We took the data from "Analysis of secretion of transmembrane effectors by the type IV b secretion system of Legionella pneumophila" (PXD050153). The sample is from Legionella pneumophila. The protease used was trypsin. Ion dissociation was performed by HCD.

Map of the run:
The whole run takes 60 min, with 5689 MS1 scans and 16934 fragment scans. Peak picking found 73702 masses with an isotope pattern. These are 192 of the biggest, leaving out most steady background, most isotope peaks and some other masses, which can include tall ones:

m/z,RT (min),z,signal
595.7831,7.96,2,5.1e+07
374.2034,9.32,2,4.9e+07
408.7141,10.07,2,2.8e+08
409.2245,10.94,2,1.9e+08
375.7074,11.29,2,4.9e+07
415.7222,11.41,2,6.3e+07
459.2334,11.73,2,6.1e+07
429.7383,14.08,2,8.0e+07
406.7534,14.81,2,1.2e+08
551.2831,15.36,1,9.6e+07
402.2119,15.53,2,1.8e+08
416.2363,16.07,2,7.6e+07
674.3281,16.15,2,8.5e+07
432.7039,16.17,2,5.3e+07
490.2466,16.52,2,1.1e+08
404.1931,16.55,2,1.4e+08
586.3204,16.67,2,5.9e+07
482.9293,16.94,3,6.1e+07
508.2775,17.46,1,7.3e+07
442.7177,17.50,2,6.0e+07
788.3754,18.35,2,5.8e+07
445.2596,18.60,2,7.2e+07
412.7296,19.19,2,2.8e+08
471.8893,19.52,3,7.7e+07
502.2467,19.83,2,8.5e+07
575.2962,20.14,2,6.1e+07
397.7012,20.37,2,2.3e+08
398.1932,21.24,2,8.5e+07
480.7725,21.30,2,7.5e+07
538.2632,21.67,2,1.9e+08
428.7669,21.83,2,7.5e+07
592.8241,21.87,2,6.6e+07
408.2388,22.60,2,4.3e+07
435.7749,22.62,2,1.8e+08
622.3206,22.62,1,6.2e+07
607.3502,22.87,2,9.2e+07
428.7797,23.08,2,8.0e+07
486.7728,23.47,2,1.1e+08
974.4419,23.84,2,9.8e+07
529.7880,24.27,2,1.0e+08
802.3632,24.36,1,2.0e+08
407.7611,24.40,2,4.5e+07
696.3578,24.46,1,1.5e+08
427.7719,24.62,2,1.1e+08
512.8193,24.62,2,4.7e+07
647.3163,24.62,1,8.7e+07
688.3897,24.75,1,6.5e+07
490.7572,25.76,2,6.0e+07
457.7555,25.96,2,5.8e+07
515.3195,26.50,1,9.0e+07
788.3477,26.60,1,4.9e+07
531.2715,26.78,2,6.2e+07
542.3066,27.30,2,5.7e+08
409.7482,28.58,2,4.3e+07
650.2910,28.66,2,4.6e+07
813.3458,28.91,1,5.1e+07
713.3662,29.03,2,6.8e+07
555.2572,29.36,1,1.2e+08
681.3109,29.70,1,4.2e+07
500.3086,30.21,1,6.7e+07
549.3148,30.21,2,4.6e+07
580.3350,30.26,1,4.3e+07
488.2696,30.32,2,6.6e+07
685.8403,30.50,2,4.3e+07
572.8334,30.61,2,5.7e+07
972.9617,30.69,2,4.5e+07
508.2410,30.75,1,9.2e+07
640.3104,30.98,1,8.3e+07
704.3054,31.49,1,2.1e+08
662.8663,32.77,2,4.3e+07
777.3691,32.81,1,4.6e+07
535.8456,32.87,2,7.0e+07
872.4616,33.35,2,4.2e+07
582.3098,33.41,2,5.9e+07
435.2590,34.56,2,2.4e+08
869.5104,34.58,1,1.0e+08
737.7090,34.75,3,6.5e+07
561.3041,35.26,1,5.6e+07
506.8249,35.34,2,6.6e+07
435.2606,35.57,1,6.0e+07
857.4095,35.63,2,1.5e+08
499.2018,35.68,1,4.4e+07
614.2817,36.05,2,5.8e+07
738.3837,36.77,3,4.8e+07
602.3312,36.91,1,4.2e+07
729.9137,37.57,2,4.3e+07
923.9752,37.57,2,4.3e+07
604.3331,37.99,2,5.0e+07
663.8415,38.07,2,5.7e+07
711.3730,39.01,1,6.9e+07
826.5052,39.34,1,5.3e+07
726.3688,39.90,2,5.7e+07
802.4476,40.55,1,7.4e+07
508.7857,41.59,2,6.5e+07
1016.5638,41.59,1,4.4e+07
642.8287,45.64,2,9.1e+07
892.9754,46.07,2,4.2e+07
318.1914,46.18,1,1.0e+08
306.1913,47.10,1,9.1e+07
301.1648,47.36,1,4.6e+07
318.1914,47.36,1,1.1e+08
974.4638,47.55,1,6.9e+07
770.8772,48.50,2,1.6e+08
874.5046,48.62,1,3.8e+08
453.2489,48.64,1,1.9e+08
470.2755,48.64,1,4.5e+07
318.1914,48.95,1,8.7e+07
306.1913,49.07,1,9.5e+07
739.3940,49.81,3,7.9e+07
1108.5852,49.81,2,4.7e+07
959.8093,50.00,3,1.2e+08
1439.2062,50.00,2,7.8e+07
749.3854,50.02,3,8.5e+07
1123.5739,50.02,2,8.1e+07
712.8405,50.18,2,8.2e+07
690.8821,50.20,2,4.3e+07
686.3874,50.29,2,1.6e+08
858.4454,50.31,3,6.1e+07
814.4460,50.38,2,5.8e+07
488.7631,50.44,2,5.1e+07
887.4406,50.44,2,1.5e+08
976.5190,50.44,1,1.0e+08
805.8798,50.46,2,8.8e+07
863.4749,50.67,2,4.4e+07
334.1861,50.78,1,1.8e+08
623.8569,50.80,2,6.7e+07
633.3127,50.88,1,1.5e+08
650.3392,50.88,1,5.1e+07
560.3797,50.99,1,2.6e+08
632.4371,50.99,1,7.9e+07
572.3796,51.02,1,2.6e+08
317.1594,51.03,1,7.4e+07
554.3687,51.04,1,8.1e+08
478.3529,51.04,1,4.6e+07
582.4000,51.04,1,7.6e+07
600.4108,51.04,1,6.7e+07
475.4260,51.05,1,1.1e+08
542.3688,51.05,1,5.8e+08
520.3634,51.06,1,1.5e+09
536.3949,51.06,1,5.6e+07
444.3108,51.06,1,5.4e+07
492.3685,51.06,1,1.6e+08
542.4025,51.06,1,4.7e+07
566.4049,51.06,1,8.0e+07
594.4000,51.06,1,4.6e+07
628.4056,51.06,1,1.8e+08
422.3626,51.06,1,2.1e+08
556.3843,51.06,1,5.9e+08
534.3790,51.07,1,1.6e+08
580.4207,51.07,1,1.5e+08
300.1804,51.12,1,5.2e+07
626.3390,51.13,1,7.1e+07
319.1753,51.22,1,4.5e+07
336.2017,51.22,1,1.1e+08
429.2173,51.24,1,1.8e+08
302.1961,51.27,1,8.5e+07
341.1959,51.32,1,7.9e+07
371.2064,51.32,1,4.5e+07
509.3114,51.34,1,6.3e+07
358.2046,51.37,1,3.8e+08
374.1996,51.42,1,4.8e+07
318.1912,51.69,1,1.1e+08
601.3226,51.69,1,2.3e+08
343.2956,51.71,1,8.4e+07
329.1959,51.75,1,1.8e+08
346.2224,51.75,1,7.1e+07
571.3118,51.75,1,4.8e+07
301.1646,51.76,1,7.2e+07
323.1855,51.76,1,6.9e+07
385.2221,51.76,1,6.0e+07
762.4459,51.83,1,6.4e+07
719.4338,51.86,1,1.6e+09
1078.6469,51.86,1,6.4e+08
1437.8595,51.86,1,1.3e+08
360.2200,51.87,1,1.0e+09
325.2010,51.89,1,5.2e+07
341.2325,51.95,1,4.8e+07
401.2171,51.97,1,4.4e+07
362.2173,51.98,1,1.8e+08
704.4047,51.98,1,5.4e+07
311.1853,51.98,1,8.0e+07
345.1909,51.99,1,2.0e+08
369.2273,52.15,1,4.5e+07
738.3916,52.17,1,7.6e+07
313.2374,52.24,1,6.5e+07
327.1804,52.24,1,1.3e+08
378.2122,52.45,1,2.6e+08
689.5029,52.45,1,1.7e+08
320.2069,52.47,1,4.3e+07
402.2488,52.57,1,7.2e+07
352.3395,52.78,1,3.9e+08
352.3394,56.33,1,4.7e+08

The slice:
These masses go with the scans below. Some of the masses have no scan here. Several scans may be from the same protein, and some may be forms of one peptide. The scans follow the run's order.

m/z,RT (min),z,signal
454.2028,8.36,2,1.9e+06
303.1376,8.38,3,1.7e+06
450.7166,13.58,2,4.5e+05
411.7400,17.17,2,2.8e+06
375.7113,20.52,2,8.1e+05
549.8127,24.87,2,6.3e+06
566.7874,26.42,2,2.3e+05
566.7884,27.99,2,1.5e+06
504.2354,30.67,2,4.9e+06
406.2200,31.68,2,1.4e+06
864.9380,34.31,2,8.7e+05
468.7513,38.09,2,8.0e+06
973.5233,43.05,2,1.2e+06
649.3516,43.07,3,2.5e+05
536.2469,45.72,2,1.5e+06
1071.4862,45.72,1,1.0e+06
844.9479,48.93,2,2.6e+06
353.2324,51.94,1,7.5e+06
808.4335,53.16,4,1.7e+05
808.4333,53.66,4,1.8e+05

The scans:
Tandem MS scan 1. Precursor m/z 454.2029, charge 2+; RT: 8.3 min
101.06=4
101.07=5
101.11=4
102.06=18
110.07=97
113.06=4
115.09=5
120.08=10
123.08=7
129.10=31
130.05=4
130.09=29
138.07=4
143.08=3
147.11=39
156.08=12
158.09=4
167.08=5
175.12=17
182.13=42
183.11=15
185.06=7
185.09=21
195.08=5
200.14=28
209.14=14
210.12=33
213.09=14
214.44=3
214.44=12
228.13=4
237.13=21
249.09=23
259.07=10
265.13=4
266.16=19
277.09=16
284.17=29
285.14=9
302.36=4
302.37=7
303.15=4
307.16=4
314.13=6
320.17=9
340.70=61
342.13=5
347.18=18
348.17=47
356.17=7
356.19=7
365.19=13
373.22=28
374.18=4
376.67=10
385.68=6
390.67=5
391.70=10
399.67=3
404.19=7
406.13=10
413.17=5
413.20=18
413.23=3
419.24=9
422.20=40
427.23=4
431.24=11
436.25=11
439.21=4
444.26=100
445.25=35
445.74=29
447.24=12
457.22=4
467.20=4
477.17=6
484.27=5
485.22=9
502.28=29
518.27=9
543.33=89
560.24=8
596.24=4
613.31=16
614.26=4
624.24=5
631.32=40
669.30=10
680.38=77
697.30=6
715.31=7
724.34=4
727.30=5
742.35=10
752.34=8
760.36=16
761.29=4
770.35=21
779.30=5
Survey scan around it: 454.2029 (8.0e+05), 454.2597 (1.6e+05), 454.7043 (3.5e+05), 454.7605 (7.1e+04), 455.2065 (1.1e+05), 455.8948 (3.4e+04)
Sequences that fit:
1) M(+15.99)EEAFHK: 0.99
Source protein: Acyl-coenzyme A dehydrogenase (JBK99_01050, A0AAN5PXL8)
Peak identities: 101.11 K immonium | 102.06 E immonium | 110.07 H immonium | 120.08 F immonium | 129.10 y1-H2O | 130.09 y1-NH3 | 147.11 y1 | 213.09 b2-CH4SO | 249.09 a2 | 259.07 b2-H2O | 266.16 y2-H2O | 277.09 b2 | 284.17 y2 | 307.16 y5-H2O(2+) | 342.13 b3-CH4SO | 356.17 AFH internal | 406.13 b3 | 413.17 b4-CH4SO | 413.23 y3-H2O | 422.20 precursor-CH4SO(2+) | 431.24 y3 | 477.17 b4 | 484.27 y4-H2O | 485.22 EAFH internal | 502.28 y4 | 560.24 b5-CH4SO | 613.31 y5-H2O | 624.24 b5 | 631.32 y5 | 697.30 b6-CH4SO | 742.35 y6-H2O | 760.36 y6 | 761.29 b6
Another precursor seems to contribute: QVHVAPTR (2+), giving 175.12 y1 | 228.13 b2 | 365.19 b3 | 373.22 y3 | 444.26 y4 | 543.33 y5 | 680.38 y6

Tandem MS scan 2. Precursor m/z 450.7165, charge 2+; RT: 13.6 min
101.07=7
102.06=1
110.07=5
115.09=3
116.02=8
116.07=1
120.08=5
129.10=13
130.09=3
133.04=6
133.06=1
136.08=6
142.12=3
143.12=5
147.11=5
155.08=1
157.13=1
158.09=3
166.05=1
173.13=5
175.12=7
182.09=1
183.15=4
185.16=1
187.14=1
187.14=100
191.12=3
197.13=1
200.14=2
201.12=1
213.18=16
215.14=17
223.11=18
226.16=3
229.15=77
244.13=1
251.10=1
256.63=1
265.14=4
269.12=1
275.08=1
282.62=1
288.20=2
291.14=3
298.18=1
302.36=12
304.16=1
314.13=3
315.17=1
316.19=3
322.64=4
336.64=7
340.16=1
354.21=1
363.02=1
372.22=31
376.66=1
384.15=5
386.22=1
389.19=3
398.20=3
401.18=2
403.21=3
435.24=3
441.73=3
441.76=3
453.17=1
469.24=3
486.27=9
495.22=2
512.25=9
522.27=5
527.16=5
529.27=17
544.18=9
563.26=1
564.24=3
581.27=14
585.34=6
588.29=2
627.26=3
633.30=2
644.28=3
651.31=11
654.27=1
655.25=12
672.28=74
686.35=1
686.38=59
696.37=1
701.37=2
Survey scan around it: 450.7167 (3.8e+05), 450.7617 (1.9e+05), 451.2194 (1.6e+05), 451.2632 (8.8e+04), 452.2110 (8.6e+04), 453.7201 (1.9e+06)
Sequences that fit:
1) KPGDNC(+57.02)PL: 0.85
Source protein: Acyl-coenzyme A dehydrogenase (JBK99_01050, A0AAN5PXL8)
Peak identities: 133.04 C(cam) immonium | 226.16 b2 | 229.15 y2 | 256.63 b5(2+) | 336.64 b6(2+) | 376.66 b7-NH3(2+) | 384.15 PGDN internal | 389.19 y3 | 398.20 b4 | 495.22 b5-NH3 | 512.25 b5 | 544.18 PGDNC(+57.02) internal | 644.28 a6 | 654.27 b6-H2O | 655.25 b6-NH3 | 672.28 b6

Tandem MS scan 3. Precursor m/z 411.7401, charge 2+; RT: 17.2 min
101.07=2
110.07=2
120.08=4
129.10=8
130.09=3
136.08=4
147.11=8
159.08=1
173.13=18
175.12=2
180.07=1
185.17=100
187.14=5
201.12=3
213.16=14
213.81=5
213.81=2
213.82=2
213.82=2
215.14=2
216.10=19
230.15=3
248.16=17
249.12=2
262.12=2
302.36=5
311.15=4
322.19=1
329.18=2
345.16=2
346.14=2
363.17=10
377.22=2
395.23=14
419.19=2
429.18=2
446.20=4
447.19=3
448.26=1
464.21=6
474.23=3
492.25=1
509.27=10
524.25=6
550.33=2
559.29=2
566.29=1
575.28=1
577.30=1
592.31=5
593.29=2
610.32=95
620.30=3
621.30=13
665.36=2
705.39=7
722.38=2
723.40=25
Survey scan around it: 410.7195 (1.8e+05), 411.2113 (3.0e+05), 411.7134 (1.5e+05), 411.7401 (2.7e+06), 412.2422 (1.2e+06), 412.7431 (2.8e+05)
Sequences that fit:
1) VITNFTK: 0.99
Source protein: Acyl-coenzyme A dehydrogenase (JBK99_01050, A0AAN5PXL8)
Peak identities: 120.08 F immonium | 129.10 y1-H2O | 130.09 y1-NH3 | 147.11 y1 | 185.17 a2 | 187.14 IT-CO internal | 213.16 b2 | 215.14 IT internal | 216.10 TN internal | 230.15 y2-H2O | 248.16 y2 | 249.12 FT internal | 262.12 NF internal | 329.18 ITN internal | 345.16 TNF-H2O internal | 363.17 TNF internal | 377.22 y3-H2O | 395.23 y3 | 464.21 TNFT internal | 492.25 y4-NH3 | 509.27 y4 | 592.31 y5-H2O | 593.29 y5-NH3 | 610.32 y5 | 705.39 y6-H2O | 723.40 y6

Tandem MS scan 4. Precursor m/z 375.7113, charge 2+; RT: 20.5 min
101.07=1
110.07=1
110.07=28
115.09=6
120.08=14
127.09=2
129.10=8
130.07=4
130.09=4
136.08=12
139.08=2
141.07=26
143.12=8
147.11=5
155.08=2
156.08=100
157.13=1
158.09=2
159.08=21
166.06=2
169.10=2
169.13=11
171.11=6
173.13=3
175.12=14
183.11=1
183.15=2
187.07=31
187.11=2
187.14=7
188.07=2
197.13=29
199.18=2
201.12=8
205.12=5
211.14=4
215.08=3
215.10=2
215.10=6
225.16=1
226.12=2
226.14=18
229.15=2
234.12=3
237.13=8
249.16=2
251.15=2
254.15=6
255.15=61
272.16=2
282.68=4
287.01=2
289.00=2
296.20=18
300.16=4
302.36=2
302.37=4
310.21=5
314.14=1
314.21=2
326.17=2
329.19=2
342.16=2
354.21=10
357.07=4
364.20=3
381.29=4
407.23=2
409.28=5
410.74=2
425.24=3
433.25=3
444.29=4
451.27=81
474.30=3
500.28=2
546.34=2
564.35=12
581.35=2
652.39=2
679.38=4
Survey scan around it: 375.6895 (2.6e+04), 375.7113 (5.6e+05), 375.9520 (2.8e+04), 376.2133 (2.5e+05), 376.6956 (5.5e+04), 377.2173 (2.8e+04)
Sequences that fit:
1) ADLPVVH: 0.99
Source protein: Acyl-coenzyme A dehydrogenase (JBK99_01050, A0AAN5PXL8)
Peak identities: 110.07 H immonium | 156.08 y1 | 159.08 a2 | 169.13 PV-CO internal | 183.15 LP-CO internal | 187.07 b2 | 197.13 PV internal | 211.14 LP internal | 226.14 y4(2+) | 237.13 y2-H2O | 255.15 y2 | 272.16 a3 | 282.68 y5(2+) | 296.20 PVV internal | 300.16 b3 | 310.21 LPV internal | 326.17 DLP internal | 354.21 y3 | 409.28 LPVV internal | 425.24 DLPV internal | 433.25 y4-H2O | 451.27 y4 | 564.35 y5 | 679.38 y6

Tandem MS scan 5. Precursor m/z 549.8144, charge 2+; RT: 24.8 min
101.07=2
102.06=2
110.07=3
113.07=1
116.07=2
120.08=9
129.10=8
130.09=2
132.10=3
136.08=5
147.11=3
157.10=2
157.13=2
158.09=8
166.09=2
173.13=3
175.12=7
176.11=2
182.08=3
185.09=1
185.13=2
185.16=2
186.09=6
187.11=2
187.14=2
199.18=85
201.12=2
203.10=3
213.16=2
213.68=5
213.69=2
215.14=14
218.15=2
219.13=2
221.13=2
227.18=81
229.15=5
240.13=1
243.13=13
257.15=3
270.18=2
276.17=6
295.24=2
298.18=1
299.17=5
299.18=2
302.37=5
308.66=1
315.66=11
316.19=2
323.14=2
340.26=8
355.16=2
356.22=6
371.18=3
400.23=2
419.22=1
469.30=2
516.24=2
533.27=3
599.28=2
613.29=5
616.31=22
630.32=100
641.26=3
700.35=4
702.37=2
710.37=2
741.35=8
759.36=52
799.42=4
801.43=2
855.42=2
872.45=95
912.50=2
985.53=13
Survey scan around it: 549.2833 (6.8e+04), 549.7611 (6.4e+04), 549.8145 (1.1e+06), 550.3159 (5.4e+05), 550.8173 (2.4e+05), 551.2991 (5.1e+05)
Sequences that fit:
1) ILIEPNE(+14.02)TR: 0.90
Source protein: Acyl-coenzyme A dehydrogenase (JBK99_01050, A0AAN5PXL8)
Peak identities: 102.06 E immonium | 158.09 y1-NH3 | 175.12 y1 | 199.18 a2 | 215.14 IE-CO internal | 227.18 b2 | 243.13 IE internal | 276.17 y2 | 315.66 y5(2+) | 340.26 b3 | 355.16 PNE(+14.02) internal | 356.22 LIE internal | 371.18 y6-H2O(2+) | 419.22 y3 | 469.30 b4 | 516.24 y4-NH3 | 533.27 y4 | 613.29 y5-NH3 | 630.32 y5 | 741.35 y6-H2O | 759.36 y6 | 855.42 y7-NH3 | 872.45 y7 | 985.53 y8

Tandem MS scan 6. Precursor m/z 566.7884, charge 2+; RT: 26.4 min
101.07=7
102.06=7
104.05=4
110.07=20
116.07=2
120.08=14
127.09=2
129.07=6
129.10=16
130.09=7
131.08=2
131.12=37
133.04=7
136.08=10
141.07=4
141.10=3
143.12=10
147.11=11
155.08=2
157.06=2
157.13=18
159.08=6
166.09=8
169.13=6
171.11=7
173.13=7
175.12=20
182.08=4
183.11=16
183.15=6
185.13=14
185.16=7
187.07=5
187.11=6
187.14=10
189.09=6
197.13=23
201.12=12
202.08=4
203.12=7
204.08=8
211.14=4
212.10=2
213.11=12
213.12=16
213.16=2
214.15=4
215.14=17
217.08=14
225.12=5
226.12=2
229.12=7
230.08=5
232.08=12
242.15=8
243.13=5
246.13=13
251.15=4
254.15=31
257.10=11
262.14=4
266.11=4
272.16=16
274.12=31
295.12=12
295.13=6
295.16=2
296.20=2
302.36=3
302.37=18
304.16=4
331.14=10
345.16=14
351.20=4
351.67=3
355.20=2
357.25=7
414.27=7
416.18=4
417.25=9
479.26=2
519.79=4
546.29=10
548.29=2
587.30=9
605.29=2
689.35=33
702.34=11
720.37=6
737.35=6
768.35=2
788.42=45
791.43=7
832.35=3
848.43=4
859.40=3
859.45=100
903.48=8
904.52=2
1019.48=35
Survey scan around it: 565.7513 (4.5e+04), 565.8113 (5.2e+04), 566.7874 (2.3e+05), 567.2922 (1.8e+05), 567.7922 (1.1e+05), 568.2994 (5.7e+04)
Sequences that fit:
1) IC(+57.02)AVE(+14.02)ELER: 0.85
Source protein: Acyl-coenzyme A dehydrogenase (JBK99_01050, A0AAN5PXL8)
Peak identities: 102.06 E immonium | 133.04 C(cam) immonium | 175.12 y1 | 246.13 a2 | 274.12 b2 | 304.16 y2 | 331.14 C(+57.02)AV internal | 345.16 b3 | 417.25 y3 | 546.29 y4 | 689.35 y5 | 788.42 y6 | 859.45 y7 | 1019.48 y8

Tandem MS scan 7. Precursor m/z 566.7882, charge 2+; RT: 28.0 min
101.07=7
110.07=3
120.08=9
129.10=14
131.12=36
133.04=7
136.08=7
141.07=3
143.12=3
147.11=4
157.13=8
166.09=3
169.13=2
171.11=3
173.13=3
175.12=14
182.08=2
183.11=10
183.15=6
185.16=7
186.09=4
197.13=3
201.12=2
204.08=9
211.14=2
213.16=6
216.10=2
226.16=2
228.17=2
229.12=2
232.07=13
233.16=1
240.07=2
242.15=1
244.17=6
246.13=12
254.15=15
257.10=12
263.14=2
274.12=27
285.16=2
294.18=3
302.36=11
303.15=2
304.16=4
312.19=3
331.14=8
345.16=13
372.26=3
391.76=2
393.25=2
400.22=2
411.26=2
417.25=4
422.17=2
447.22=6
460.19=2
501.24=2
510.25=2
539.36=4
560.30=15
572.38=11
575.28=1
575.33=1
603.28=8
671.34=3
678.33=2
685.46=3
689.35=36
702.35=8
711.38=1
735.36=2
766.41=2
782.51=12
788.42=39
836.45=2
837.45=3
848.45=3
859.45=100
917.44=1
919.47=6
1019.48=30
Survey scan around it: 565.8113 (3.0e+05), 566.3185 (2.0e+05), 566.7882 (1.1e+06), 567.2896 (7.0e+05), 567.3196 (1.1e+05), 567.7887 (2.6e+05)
The same precursor as scan 6, but 2 min later. A modification may sit on another residue here, which would move the fragments between the two sites. Shared peaks include scan 6's b3, y1, y2, y3, y5, y6, y7 and y8.
Sequences that fit:
1) IC(+57.02)AVEE(+14.02)LER: 0.90
Source protein: Acyl-coenzyme A dehydrogenase (JBK99_01050, A0AAN5PXL8)
Peak identities: 133.04 C(cam) immonium | 143.12 AV-CO internal | 171.11 AV internal | 175.12 y1 | 201.12 VE-CO internal | 204.08 C(+57.02)A-CO internal | 229.12 VE internal | 232.07 C(+57.02)A internal | 246.13 a2 | 274.12 b2 | 304.16 y2 | 331.14 C(+57.02)AV internal | 345.16 b3 | 400.22 y3-NH3 | 417.25 y3 | 460.19 C(+57.02)AVE internal | 501.24 y8-H2O(2+) | 510.25 y8(2+) | 560.30 y4 | 671.34 y5-H2O | 689.35 y5 | 788.42 y6 | 859.45 y7 | 1019.48 y8

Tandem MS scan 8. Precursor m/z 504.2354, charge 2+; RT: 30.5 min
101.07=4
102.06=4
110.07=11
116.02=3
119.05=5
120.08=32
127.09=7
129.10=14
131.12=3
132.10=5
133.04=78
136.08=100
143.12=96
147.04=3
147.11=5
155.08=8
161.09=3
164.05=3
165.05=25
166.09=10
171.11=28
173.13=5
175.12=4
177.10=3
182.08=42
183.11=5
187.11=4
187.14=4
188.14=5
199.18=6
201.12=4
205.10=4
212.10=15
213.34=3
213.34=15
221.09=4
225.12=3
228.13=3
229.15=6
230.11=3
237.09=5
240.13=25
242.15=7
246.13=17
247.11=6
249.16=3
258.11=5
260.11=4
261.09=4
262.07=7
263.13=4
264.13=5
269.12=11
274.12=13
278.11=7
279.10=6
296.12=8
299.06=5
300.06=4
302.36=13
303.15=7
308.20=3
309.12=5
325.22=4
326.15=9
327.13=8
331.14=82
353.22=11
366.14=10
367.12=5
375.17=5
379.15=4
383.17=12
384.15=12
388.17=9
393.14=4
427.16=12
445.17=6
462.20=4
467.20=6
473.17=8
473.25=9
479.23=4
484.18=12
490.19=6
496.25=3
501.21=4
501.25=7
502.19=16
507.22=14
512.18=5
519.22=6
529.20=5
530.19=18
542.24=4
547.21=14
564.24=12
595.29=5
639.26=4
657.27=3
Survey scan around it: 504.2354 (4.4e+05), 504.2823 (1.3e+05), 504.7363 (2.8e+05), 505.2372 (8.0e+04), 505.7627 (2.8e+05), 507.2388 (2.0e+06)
Sequences that fit:
1) GIC(+57.02)LGPNNY: 0.99
Source protein: Acyl-coenzyme A dehydrogenase (JBK99_01050, A0AAN5PXL8)
Peak identities: 133.04 C(cam) immonium | 136.08 Y immonium | 143.12 a2 | 171.11 b2 | 182.08 y1 | 269.12 GPN internal | 278.11 y2-H2O | 279.10 y2-NH3 | 296.12 y2 | 303.15 a3 | 326.15 PNN internal | 331.14 b3 | 383.17 GPNN internal | 393.14 y3-NH3 | 473.25 a5 | 490.19 y4-NH3 | 501.25 b5 | 507.22 y4 | 547.21 y5-NH3 | 564.24 y5

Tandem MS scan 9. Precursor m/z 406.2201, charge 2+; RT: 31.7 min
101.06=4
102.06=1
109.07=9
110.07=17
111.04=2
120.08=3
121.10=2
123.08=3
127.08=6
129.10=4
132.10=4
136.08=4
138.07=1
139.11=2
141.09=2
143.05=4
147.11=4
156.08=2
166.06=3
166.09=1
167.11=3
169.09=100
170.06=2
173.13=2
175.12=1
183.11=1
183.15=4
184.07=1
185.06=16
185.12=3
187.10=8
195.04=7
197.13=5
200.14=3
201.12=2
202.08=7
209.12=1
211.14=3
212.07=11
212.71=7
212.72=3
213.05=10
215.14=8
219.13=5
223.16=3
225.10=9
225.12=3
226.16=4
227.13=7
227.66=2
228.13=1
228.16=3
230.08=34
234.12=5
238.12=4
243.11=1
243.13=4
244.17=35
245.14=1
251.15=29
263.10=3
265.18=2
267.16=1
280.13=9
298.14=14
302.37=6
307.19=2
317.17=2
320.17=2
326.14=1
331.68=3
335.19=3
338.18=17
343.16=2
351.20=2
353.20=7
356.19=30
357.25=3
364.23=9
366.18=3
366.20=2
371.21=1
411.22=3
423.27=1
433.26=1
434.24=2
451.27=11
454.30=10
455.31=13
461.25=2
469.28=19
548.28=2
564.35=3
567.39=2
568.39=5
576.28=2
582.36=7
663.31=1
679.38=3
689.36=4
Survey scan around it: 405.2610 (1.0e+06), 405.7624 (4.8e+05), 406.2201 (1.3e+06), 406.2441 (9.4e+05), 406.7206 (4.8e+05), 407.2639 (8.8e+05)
Sequences that fit:
1) DNILHSL: 0.98
Source protein: Acyl-coenzyme A dehydrogenase (JBK99_01050, A0AAN5PXL8)
Peak identities: 110.07 H immonium | 132.10 y1 | 201.12 y2-H2O | 202.08 a2 | 212.07 b2-H2O | 213.05 b2-NH3 | 219.13 y2 | 230.08 b2 | 326.14 b3-NH3 | 338.18 y3-H2O | 343.16 b3 | 356.19 y3 | 364.23 ILH internal | 451.27 y4-H2O | 469.28 y4 | 564.35 y5-H2O | 576.28 b5-NH3 | 582.36 y5 | 663.31 b6-NH3 | 679.38 y6-NH3

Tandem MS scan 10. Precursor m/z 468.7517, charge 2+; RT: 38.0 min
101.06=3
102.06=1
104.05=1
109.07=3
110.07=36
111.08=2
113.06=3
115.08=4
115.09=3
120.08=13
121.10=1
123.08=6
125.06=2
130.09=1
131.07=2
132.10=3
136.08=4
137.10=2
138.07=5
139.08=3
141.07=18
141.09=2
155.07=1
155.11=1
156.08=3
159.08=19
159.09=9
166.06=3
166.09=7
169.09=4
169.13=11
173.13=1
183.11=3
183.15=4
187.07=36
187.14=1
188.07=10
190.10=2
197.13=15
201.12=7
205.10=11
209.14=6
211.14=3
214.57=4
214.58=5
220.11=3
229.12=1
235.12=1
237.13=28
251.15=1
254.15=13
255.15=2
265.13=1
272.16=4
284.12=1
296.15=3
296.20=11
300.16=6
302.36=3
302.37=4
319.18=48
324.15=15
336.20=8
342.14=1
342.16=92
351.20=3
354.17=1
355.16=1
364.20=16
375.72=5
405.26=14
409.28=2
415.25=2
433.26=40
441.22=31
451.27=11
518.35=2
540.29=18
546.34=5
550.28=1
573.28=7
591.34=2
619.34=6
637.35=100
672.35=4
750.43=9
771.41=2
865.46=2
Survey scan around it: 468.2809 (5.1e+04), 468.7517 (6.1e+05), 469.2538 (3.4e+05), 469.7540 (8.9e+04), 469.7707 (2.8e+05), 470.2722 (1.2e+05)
Relative to scan 4, the neutral mass is about 186.08 Da heavier. Recurring here: scan 4's b2 and b3. Moved by the same mass, divided by the ion's charge: that scan's y1 to 342.16 (y2 here), y2 to 441.22 (y3 here), y3 to 540.29 (y4 here), y4 to 637.35 (y5 here), y4(2+) to 319.18 (y5(2+) here).
Sequences that fit:
1) ADLPVVHW: 0.99
Source protein: Acyl-coenzyme A dehydrogenase (JBK99_01050, A0AAN5PXL8)
Peak identities: 110.07 H immonium | 159.08 a2 | 159.09 W immonium | 169.13 PV-CO internal | 183.15 LP-CO internal | 187.07 b2 | 197.13 PV internal | 201.12 DL-CO internal | 205.10 y1 | 209.14 VH-CO internal | 211.14 LP internal | 229.12 DL internal | 237.13 VH internal | 272.16 a3 | 296.20 PVV internal | 300.16 b3 | 319.18 y5(2+) | 324.15 y2-H2O | 336.20 VVH internal | 342.16 y2 | 375.72 y6(2+) | 409.28 LPVV internal | 433.26 PVVH internal | 441.22 y3 | 540.29 y4 | 637.35 y5 | 750.43 y6 | 865.46 y7

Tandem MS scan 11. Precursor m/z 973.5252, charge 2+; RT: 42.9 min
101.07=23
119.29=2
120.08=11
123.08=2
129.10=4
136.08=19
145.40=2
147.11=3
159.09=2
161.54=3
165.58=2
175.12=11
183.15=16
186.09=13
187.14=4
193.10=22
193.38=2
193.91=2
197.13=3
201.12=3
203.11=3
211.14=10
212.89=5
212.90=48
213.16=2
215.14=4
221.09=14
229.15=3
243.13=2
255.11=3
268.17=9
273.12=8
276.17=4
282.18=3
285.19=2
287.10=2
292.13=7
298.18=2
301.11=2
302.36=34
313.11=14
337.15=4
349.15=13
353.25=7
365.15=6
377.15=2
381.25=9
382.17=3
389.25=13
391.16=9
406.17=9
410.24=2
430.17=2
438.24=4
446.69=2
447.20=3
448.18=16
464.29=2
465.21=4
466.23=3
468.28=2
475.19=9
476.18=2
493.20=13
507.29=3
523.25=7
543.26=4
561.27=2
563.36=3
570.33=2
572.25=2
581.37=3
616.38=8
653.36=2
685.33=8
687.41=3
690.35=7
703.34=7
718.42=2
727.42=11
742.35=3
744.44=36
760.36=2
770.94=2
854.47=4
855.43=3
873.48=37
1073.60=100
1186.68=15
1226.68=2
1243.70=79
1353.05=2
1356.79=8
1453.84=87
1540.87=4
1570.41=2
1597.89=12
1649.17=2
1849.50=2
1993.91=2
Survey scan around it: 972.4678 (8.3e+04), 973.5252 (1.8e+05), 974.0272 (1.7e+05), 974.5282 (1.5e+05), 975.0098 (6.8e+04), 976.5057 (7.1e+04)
Sequences that fit:
1) GYQGSPIGITVEGANILTR: 0.99
Source protein: Acyl-coenzyme A dehydrogenase (JBK99_01050, A0AAN5PXL8)
Peak identities: 101.07 Q immonium | 136.08 Y immonium | 175.12 y1 | 183.15 PI-CO internal | 186.09 QG internal | 187.14 IT-CO internal | 193.10 a2 | 197.13 IT-H2O internal | 201.12 TV internal | 211.14 PI internal | 215.14 IT internal | 221.09 b2 | 255.11 QGS-H2O internal | 268.17 PIG internal | 273.12 QGS internal | 276.17 y2 | 292.13 YQ internal | 298.18 SPI internal | 349.15 b3 | 381.25 PIGI internal | 389.25 y3 | 406.17 b4 | 465.21 a5 | 475.19 b5-H2O | 476.18 b5-NH3 | 493.20 b5 | 572.25 b6-H2O | 581.37 PIGITV internal | 616.38 y5 | 685.33 b7-H2O | 687.41 y6 | 703.34 b7 | 718.42 y14-H2O(2+) | 727.42 y14(2+) | 742.35 b8-H2O | 744.44 y7 | 760.36 b8 | 770.94 y15(2+) | 854.47 y17-H2O(2+) | 855.43 b9-H2O | 873.48 y8 | 1073.60 y10 | 1186.68 y11 | 1226.68 y12-NH3 | 1243.70 y12 | 1356.79 y13 | 1453.84 y14 | 1540.87 y15 | 1597.89 y16

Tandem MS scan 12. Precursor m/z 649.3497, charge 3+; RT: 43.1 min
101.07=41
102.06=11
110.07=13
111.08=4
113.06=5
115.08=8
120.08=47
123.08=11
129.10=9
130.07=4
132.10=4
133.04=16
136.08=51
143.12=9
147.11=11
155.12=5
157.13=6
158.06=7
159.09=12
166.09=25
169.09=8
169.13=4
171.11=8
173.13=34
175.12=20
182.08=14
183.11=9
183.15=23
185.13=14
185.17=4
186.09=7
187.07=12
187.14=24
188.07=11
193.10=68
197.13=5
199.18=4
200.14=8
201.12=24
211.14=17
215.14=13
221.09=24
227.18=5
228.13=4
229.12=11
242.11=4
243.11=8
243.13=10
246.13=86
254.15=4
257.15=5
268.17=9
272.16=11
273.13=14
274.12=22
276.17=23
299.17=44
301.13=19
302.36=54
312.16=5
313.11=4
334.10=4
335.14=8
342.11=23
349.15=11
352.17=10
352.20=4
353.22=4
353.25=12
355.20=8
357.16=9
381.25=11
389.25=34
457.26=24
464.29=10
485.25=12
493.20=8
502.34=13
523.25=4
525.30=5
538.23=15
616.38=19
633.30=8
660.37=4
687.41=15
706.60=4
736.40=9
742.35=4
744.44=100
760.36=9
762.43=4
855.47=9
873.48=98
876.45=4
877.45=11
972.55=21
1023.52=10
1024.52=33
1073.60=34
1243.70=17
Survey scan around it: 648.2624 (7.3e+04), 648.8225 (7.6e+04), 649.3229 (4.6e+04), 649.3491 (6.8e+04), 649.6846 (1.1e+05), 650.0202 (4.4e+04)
Same neutral mass as scan 11, at another charge and at about the same time. Recurring here: scan 11's y2, y3, y5, y6, y7, y8, y10 and y12.
Sequences that fit:
1) GYQGSPIGITVEGANILTR: 0.99
Source protein: Acyl-coenzyme A dehydrogenase (JBK99_01050, A0AAN5PXL8)
Peak identities: 101.07 Q immonium | 102.06 E immonium | 136.08 Y immonium | 175.12 y1 | 193.10 a2 | 221.09 b2 | 242.11 GSP internal | 243.11 GAN internal | 254.15 GIT-H2O internal | 268.17 PIG internal | 272.16 GIT internal | 276.17 y2 | 299.17 ANI internal | 349.15 b3 | 355.20 GSPI internal | 381.25 PIGI internal | 389.25 y3 | 493.20 b5 | 502.34 y4 | 616.38 y5 | 687.41 y6 | 742.35 b8-H2O | 744.44 y7 | 760.36 b8 | 762.43 y15-NH3(2+) | 855.47 y8-H2O | 873.48 y8 | 972.55 y9 | 1073.60 y10 | 1243.70 y12

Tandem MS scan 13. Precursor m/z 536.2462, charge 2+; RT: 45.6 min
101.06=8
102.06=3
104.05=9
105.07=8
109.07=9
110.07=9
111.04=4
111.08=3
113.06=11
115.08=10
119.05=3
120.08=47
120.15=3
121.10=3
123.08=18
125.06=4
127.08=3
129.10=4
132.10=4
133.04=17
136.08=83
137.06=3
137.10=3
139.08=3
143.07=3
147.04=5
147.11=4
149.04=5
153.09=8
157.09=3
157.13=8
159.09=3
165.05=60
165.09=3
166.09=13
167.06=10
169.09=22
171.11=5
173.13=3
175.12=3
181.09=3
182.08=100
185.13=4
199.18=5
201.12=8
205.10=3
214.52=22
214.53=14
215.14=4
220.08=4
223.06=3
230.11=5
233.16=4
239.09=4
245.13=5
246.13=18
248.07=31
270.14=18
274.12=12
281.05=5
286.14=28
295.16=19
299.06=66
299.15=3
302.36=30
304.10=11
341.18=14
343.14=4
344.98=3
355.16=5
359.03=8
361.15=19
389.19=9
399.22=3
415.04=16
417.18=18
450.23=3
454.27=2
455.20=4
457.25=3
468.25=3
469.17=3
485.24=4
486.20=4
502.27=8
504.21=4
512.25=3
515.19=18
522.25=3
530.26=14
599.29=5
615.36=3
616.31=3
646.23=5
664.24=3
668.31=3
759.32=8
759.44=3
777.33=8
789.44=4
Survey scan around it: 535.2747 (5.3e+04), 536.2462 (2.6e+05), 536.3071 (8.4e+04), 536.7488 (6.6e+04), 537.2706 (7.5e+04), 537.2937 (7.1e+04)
Sequences that fit:
1) LGDMLSC(+57.02)LY: 0.99
Source protein: Acyl-coenzyme A dehydrogenase (JBK99_01050, A0AAN5PXL8)
Peak identities: 104.05 M immonium | 133.04 C(cam) immonium | 136.08 Y immonium | 171.11 b2 | 182.08 y1 | 286.14 b3 | 295.16 y2 | 304.10 GDM internal | 343.14 LSC(+57.02)-H2O internal | 361.15 LSC(+57.02) internal | 389.19 a4 | 417.18 b4 | 455.20 y3 | 502.27 a5 | 512.25 b5-H2O | 530.26 b5 | 599.29 b6-H2O | 759.32 b7-H2O | 777.33 b7

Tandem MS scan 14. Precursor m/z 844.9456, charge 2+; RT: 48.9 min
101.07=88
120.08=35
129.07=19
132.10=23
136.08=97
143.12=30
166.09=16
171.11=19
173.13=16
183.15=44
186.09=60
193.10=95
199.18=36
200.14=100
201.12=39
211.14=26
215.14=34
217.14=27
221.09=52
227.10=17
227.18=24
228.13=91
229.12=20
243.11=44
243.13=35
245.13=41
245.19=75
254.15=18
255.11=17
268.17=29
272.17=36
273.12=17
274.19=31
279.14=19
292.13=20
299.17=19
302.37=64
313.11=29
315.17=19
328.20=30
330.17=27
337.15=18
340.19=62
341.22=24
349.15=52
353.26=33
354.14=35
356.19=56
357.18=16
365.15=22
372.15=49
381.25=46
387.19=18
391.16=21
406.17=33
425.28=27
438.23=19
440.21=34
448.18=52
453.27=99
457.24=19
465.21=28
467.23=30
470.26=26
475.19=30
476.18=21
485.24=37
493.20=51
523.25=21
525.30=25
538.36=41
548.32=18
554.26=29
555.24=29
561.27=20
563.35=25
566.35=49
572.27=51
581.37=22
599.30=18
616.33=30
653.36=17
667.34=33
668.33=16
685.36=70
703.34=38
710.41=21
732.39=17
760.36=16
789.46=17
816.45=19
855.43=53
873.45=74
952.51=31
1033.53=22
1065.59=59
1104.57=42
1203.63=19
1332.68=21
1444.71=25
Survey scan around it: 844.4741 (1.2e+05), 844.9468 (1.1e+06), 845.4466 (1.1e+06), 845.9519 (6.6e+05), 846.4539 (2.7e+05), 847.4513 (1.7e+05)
Compared with scan 12, this peptide measures about 257.15 Da lighter. Shared peaks include that scan's b2, b3, b5 and b8. Shifted by that mass: scan 12's y3 to 132.10 (y1 here), y4 to 245.19 (y2 here), y8 to 616.33 (y6 here), y10 to 816.45 (y8 here).
Sequences that fit:
1) GYQGSPIGITVEGANIL: 0.99
Source protein: Acyl-coenzyme A dehydrogenase (JBK99_01050, A0AAN5PXL8)
Peak identities: 101.07 Q immonium | 132.10 y1 | 136.08 Y immonium | 193.10 a2 | 221.09 b2 | 227.18 y2-H2O | 243.11 GAN internal | 245.19 y2 | 255.11 QGS-H2O internal | 268.17 PIG internal | 273.12 QGS internal | 299.17 ANI internal | 330.17 TVE internal | 341.22 y3-H2O | 349.15 b3 | 356.19 GANI internal | 357.18 VEGA internal | 372.15 EGAN internal | 381.25 PIGI internal | 387.19 TVEG internal | 406.17 b4 | 465.21 a5 | 470.26 y5-NH3 | 475.19 b5-H2O | 476.18 b5-NH3 | 493.20 b5 | 581.37 PIGITV internal | 599.30 y6-NH3 | 616.33 y6 | 703.34 b7 | 760.36 b8 | 816.45 y8 | 855.43 b9-H2O | 873.45 b9 | 1444.71 b15

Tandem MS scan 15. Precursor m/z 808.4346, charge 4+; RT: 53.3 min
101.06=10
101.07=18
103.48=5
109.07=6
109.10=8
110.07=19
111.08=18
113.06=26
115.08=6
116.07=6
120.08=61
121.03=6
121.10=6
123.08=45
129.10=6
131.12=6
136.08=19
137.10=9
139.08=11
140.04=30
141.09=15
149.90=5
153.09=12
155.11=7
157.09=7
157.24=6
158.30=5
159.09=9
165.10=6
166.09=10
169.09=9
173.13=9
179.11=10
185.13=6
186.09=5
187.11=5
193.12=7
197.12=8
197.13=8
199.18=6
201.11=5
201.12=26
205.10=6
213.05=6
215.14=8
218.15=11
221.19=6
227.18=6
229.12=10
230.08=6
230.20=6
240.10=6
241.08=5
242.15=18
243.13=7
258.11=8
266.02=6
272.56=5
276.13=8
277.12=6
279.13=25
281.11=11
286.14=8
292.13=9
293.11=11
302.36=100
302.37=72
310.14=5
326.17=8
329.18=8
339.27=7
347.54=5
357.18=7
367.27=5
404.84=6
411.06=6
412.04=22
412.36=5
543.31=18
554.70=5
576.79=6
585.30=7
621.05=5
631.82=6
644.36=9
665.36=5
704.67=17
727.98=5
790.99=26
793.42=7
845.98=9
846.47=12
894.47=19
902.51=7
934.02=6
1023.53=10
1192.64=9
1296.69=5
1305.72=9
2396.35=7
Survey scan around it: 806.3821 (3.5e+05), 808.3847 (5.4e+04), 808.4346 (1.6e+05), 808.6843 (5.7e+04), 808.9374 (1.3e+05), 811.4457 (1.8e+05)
Sequences that fit:
1) DNILHSLTFQEQILEALEHQILTPVEAK selected as M+1: 0.90
Source protein: Acyl-coenzyme A dehydrogenase (JBK99_01050, A0AAN5PXL8)
Peak identities: 101.07 Q immonium | 110.07 H immonium | 120.08 F immonium | 129.10 y1-H2O | 201.12 y2-NH3 | 218.15 y2 | 230.08 b2 | 329.18 y3-H2O | 543.31 y5 | 576.79 b10-NH3(2+) | 585.30 b10(2+) | 644.36 y6 | 793.42 b7 | 845.98 y15(2+) | 846.47 y15(2+) iso1 | 894.47 b8 | 902.51 y16(2+) | 1023.53 b9-H2O

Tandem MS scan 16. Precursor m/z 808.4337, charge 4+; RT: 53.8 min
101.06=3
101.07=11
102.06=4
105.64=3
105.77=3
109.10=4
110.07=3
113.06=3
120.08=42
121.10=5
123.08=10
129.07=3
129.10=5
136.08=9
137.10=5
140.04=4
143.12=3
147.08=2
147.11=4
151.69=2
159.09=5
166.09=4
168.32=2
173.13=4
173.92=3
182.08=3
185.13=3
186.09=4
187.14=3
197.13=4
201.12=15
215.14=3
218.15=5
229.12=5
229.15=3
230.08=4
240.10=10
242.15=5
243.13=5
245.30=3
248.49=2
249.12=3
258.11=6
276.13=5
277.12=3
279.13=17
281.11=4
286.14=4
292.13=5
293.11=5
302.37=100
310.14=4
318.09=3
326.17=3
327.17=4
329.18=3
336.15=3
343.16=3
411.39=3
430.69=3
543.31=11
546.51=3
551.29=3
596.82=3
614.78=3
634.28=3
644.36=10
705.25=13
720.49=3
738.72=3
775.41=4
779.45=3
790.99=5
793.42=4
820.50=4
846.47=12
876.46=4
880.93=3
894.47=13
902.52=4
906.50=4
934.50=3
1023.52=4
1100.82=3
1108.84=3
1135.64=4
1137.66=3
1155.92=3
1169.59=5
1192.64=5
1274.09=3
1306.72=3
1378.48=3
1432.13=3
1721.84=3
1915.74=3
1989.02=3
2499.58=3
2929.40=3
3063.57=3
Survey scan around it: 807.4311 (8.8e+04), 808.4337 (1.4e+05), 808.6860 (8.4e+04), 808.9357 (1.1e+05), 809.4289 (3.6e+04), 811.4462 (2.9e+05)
Sequences that fit:
1) DNILHSLTFQEQILEALEHQILTPVEAK selected as M+1: 0.85
Source protein: Acyl-coenzyme A dehydrogenase (JBK99_01050, A0AAN5PXL8)
Peak identities: 101.07 Q immonium | 102.06 E immonium | 110.07 H immonium | 120.08 F immonium | 129.10 y1-H2O | 147.11 y1 | 201.12 y2-NH3 | 218.15 y2 | 230.08 b2 | 326.17 PVE internal | 329.18 y3-H2O | 343.16 b3 | 543.31 y5 | 644.36 y6 | 775.41 b7-H2O | 793.42 b7 | 876.46 b8-H2O | 894.47 b8 | 902.52 y16(2+) | 1023.52 b9-H2O | 1135.64 y10 | 1169.59 b10

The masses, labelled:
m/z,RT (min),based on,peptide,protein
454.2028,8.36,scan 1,M(+15.99)EEAFHK,Acyl-coenzyme A dehydrogenase (A0AAN5PXL8)
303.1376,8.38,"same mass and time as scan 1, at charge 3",M(+15.99)EEAFHK,Acyl-coenzyme A dehydrogenase (A0AAN5PXL8)
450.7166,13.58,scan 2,KPGDNC(+57.02)PL,Acyl-coenzyme A dehydrogenase (A0AAN5PXL8)
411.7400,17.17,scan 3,VITNFTK,Acyl-coenzyme A dehydrogenase (A0AAN5PXL8)
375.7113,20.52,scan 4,ADLPVVH,Acyl-coenzyme A dehydrogenase (A0AAN5PXL8)
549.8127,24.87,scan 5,ILIEPNE(+14.02)TR,Acyl-coenzyme A dehydrogenase (A0AAN5PXL8)
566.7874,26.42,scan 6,IC(+57.02)AVE(+14.02)ELER,Acyl-coenzyme A dehydrogenase (A0AAN5PXL8)
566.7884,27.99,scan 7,IC(+57.02)AVEE(+14.02)LER,Acyl-coenzyme A dehydrogenase (A0AAN5PXL8)
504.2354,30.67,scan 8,GIC(+57.02)LGPNNY,Acyl-coenzyme A dehydrogenase (A0AAN5PXL8)
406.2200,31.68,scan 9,DNILHSL,Acyl-coenzyme A dehydrogenase (A0AAN5PXL8)
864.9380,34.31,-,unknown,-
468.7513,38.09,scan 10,ADLPVVHW,Acyl-coenzyme A dehydrogenase (A0AAN5PXL8)
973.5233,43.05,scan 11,GYQGSPIGITVEGANILTR,Acyl-coenzyme A dehydrogenase (A0AAN5PXL8)
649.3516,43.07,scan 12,GYQGSPIGITVEGANILTR,Acyl-coenzyme A dehydrogenase (A0AAN5PXL8)
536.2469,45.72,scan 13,LGDMLSC(+57.02)LY,Acyl-coenzyme A dehydrogenase (A0AAN5PXL8)
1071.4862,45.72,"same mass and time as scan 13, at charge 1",LGDMLSC(+57.02)LY,Acyl-coenzyme A dehydrogenase (A0AAN5PXL8)
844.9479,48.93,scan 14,GYQGSPIGITVEGANIL,Acyl-coenzyme A dehydrogenase (A0AAN5PXL8)
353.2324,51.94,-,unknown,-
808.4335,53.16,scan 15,DNILHSLTFQEQILEALEHQILTPVEAK selected as M+1,Acyl-coenzyme A dehydrogenase (A0AAN5PXL8)
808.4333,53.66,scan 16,DNILHSLTFQEQILEALEHQILTPVEAK selected as M+1,Acyl-coenzyme A dehydrogenase (A0AAN5PXL8)

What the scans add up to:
- Scans 1, 2, 3, 4, 5, 6, 7, 8, 9, 10, 11, 12, 13, 14, 15 and 16: 13 peptides of Acyl-coenzyme A dehydrogenase (JBK99_01050, A0AAN5PXL8). These scans cover residues 478-486, 490-508, 550-556, 614-622, 639-646, 700-708, 718-725, 728-743 and 751-778 of its 828 residues.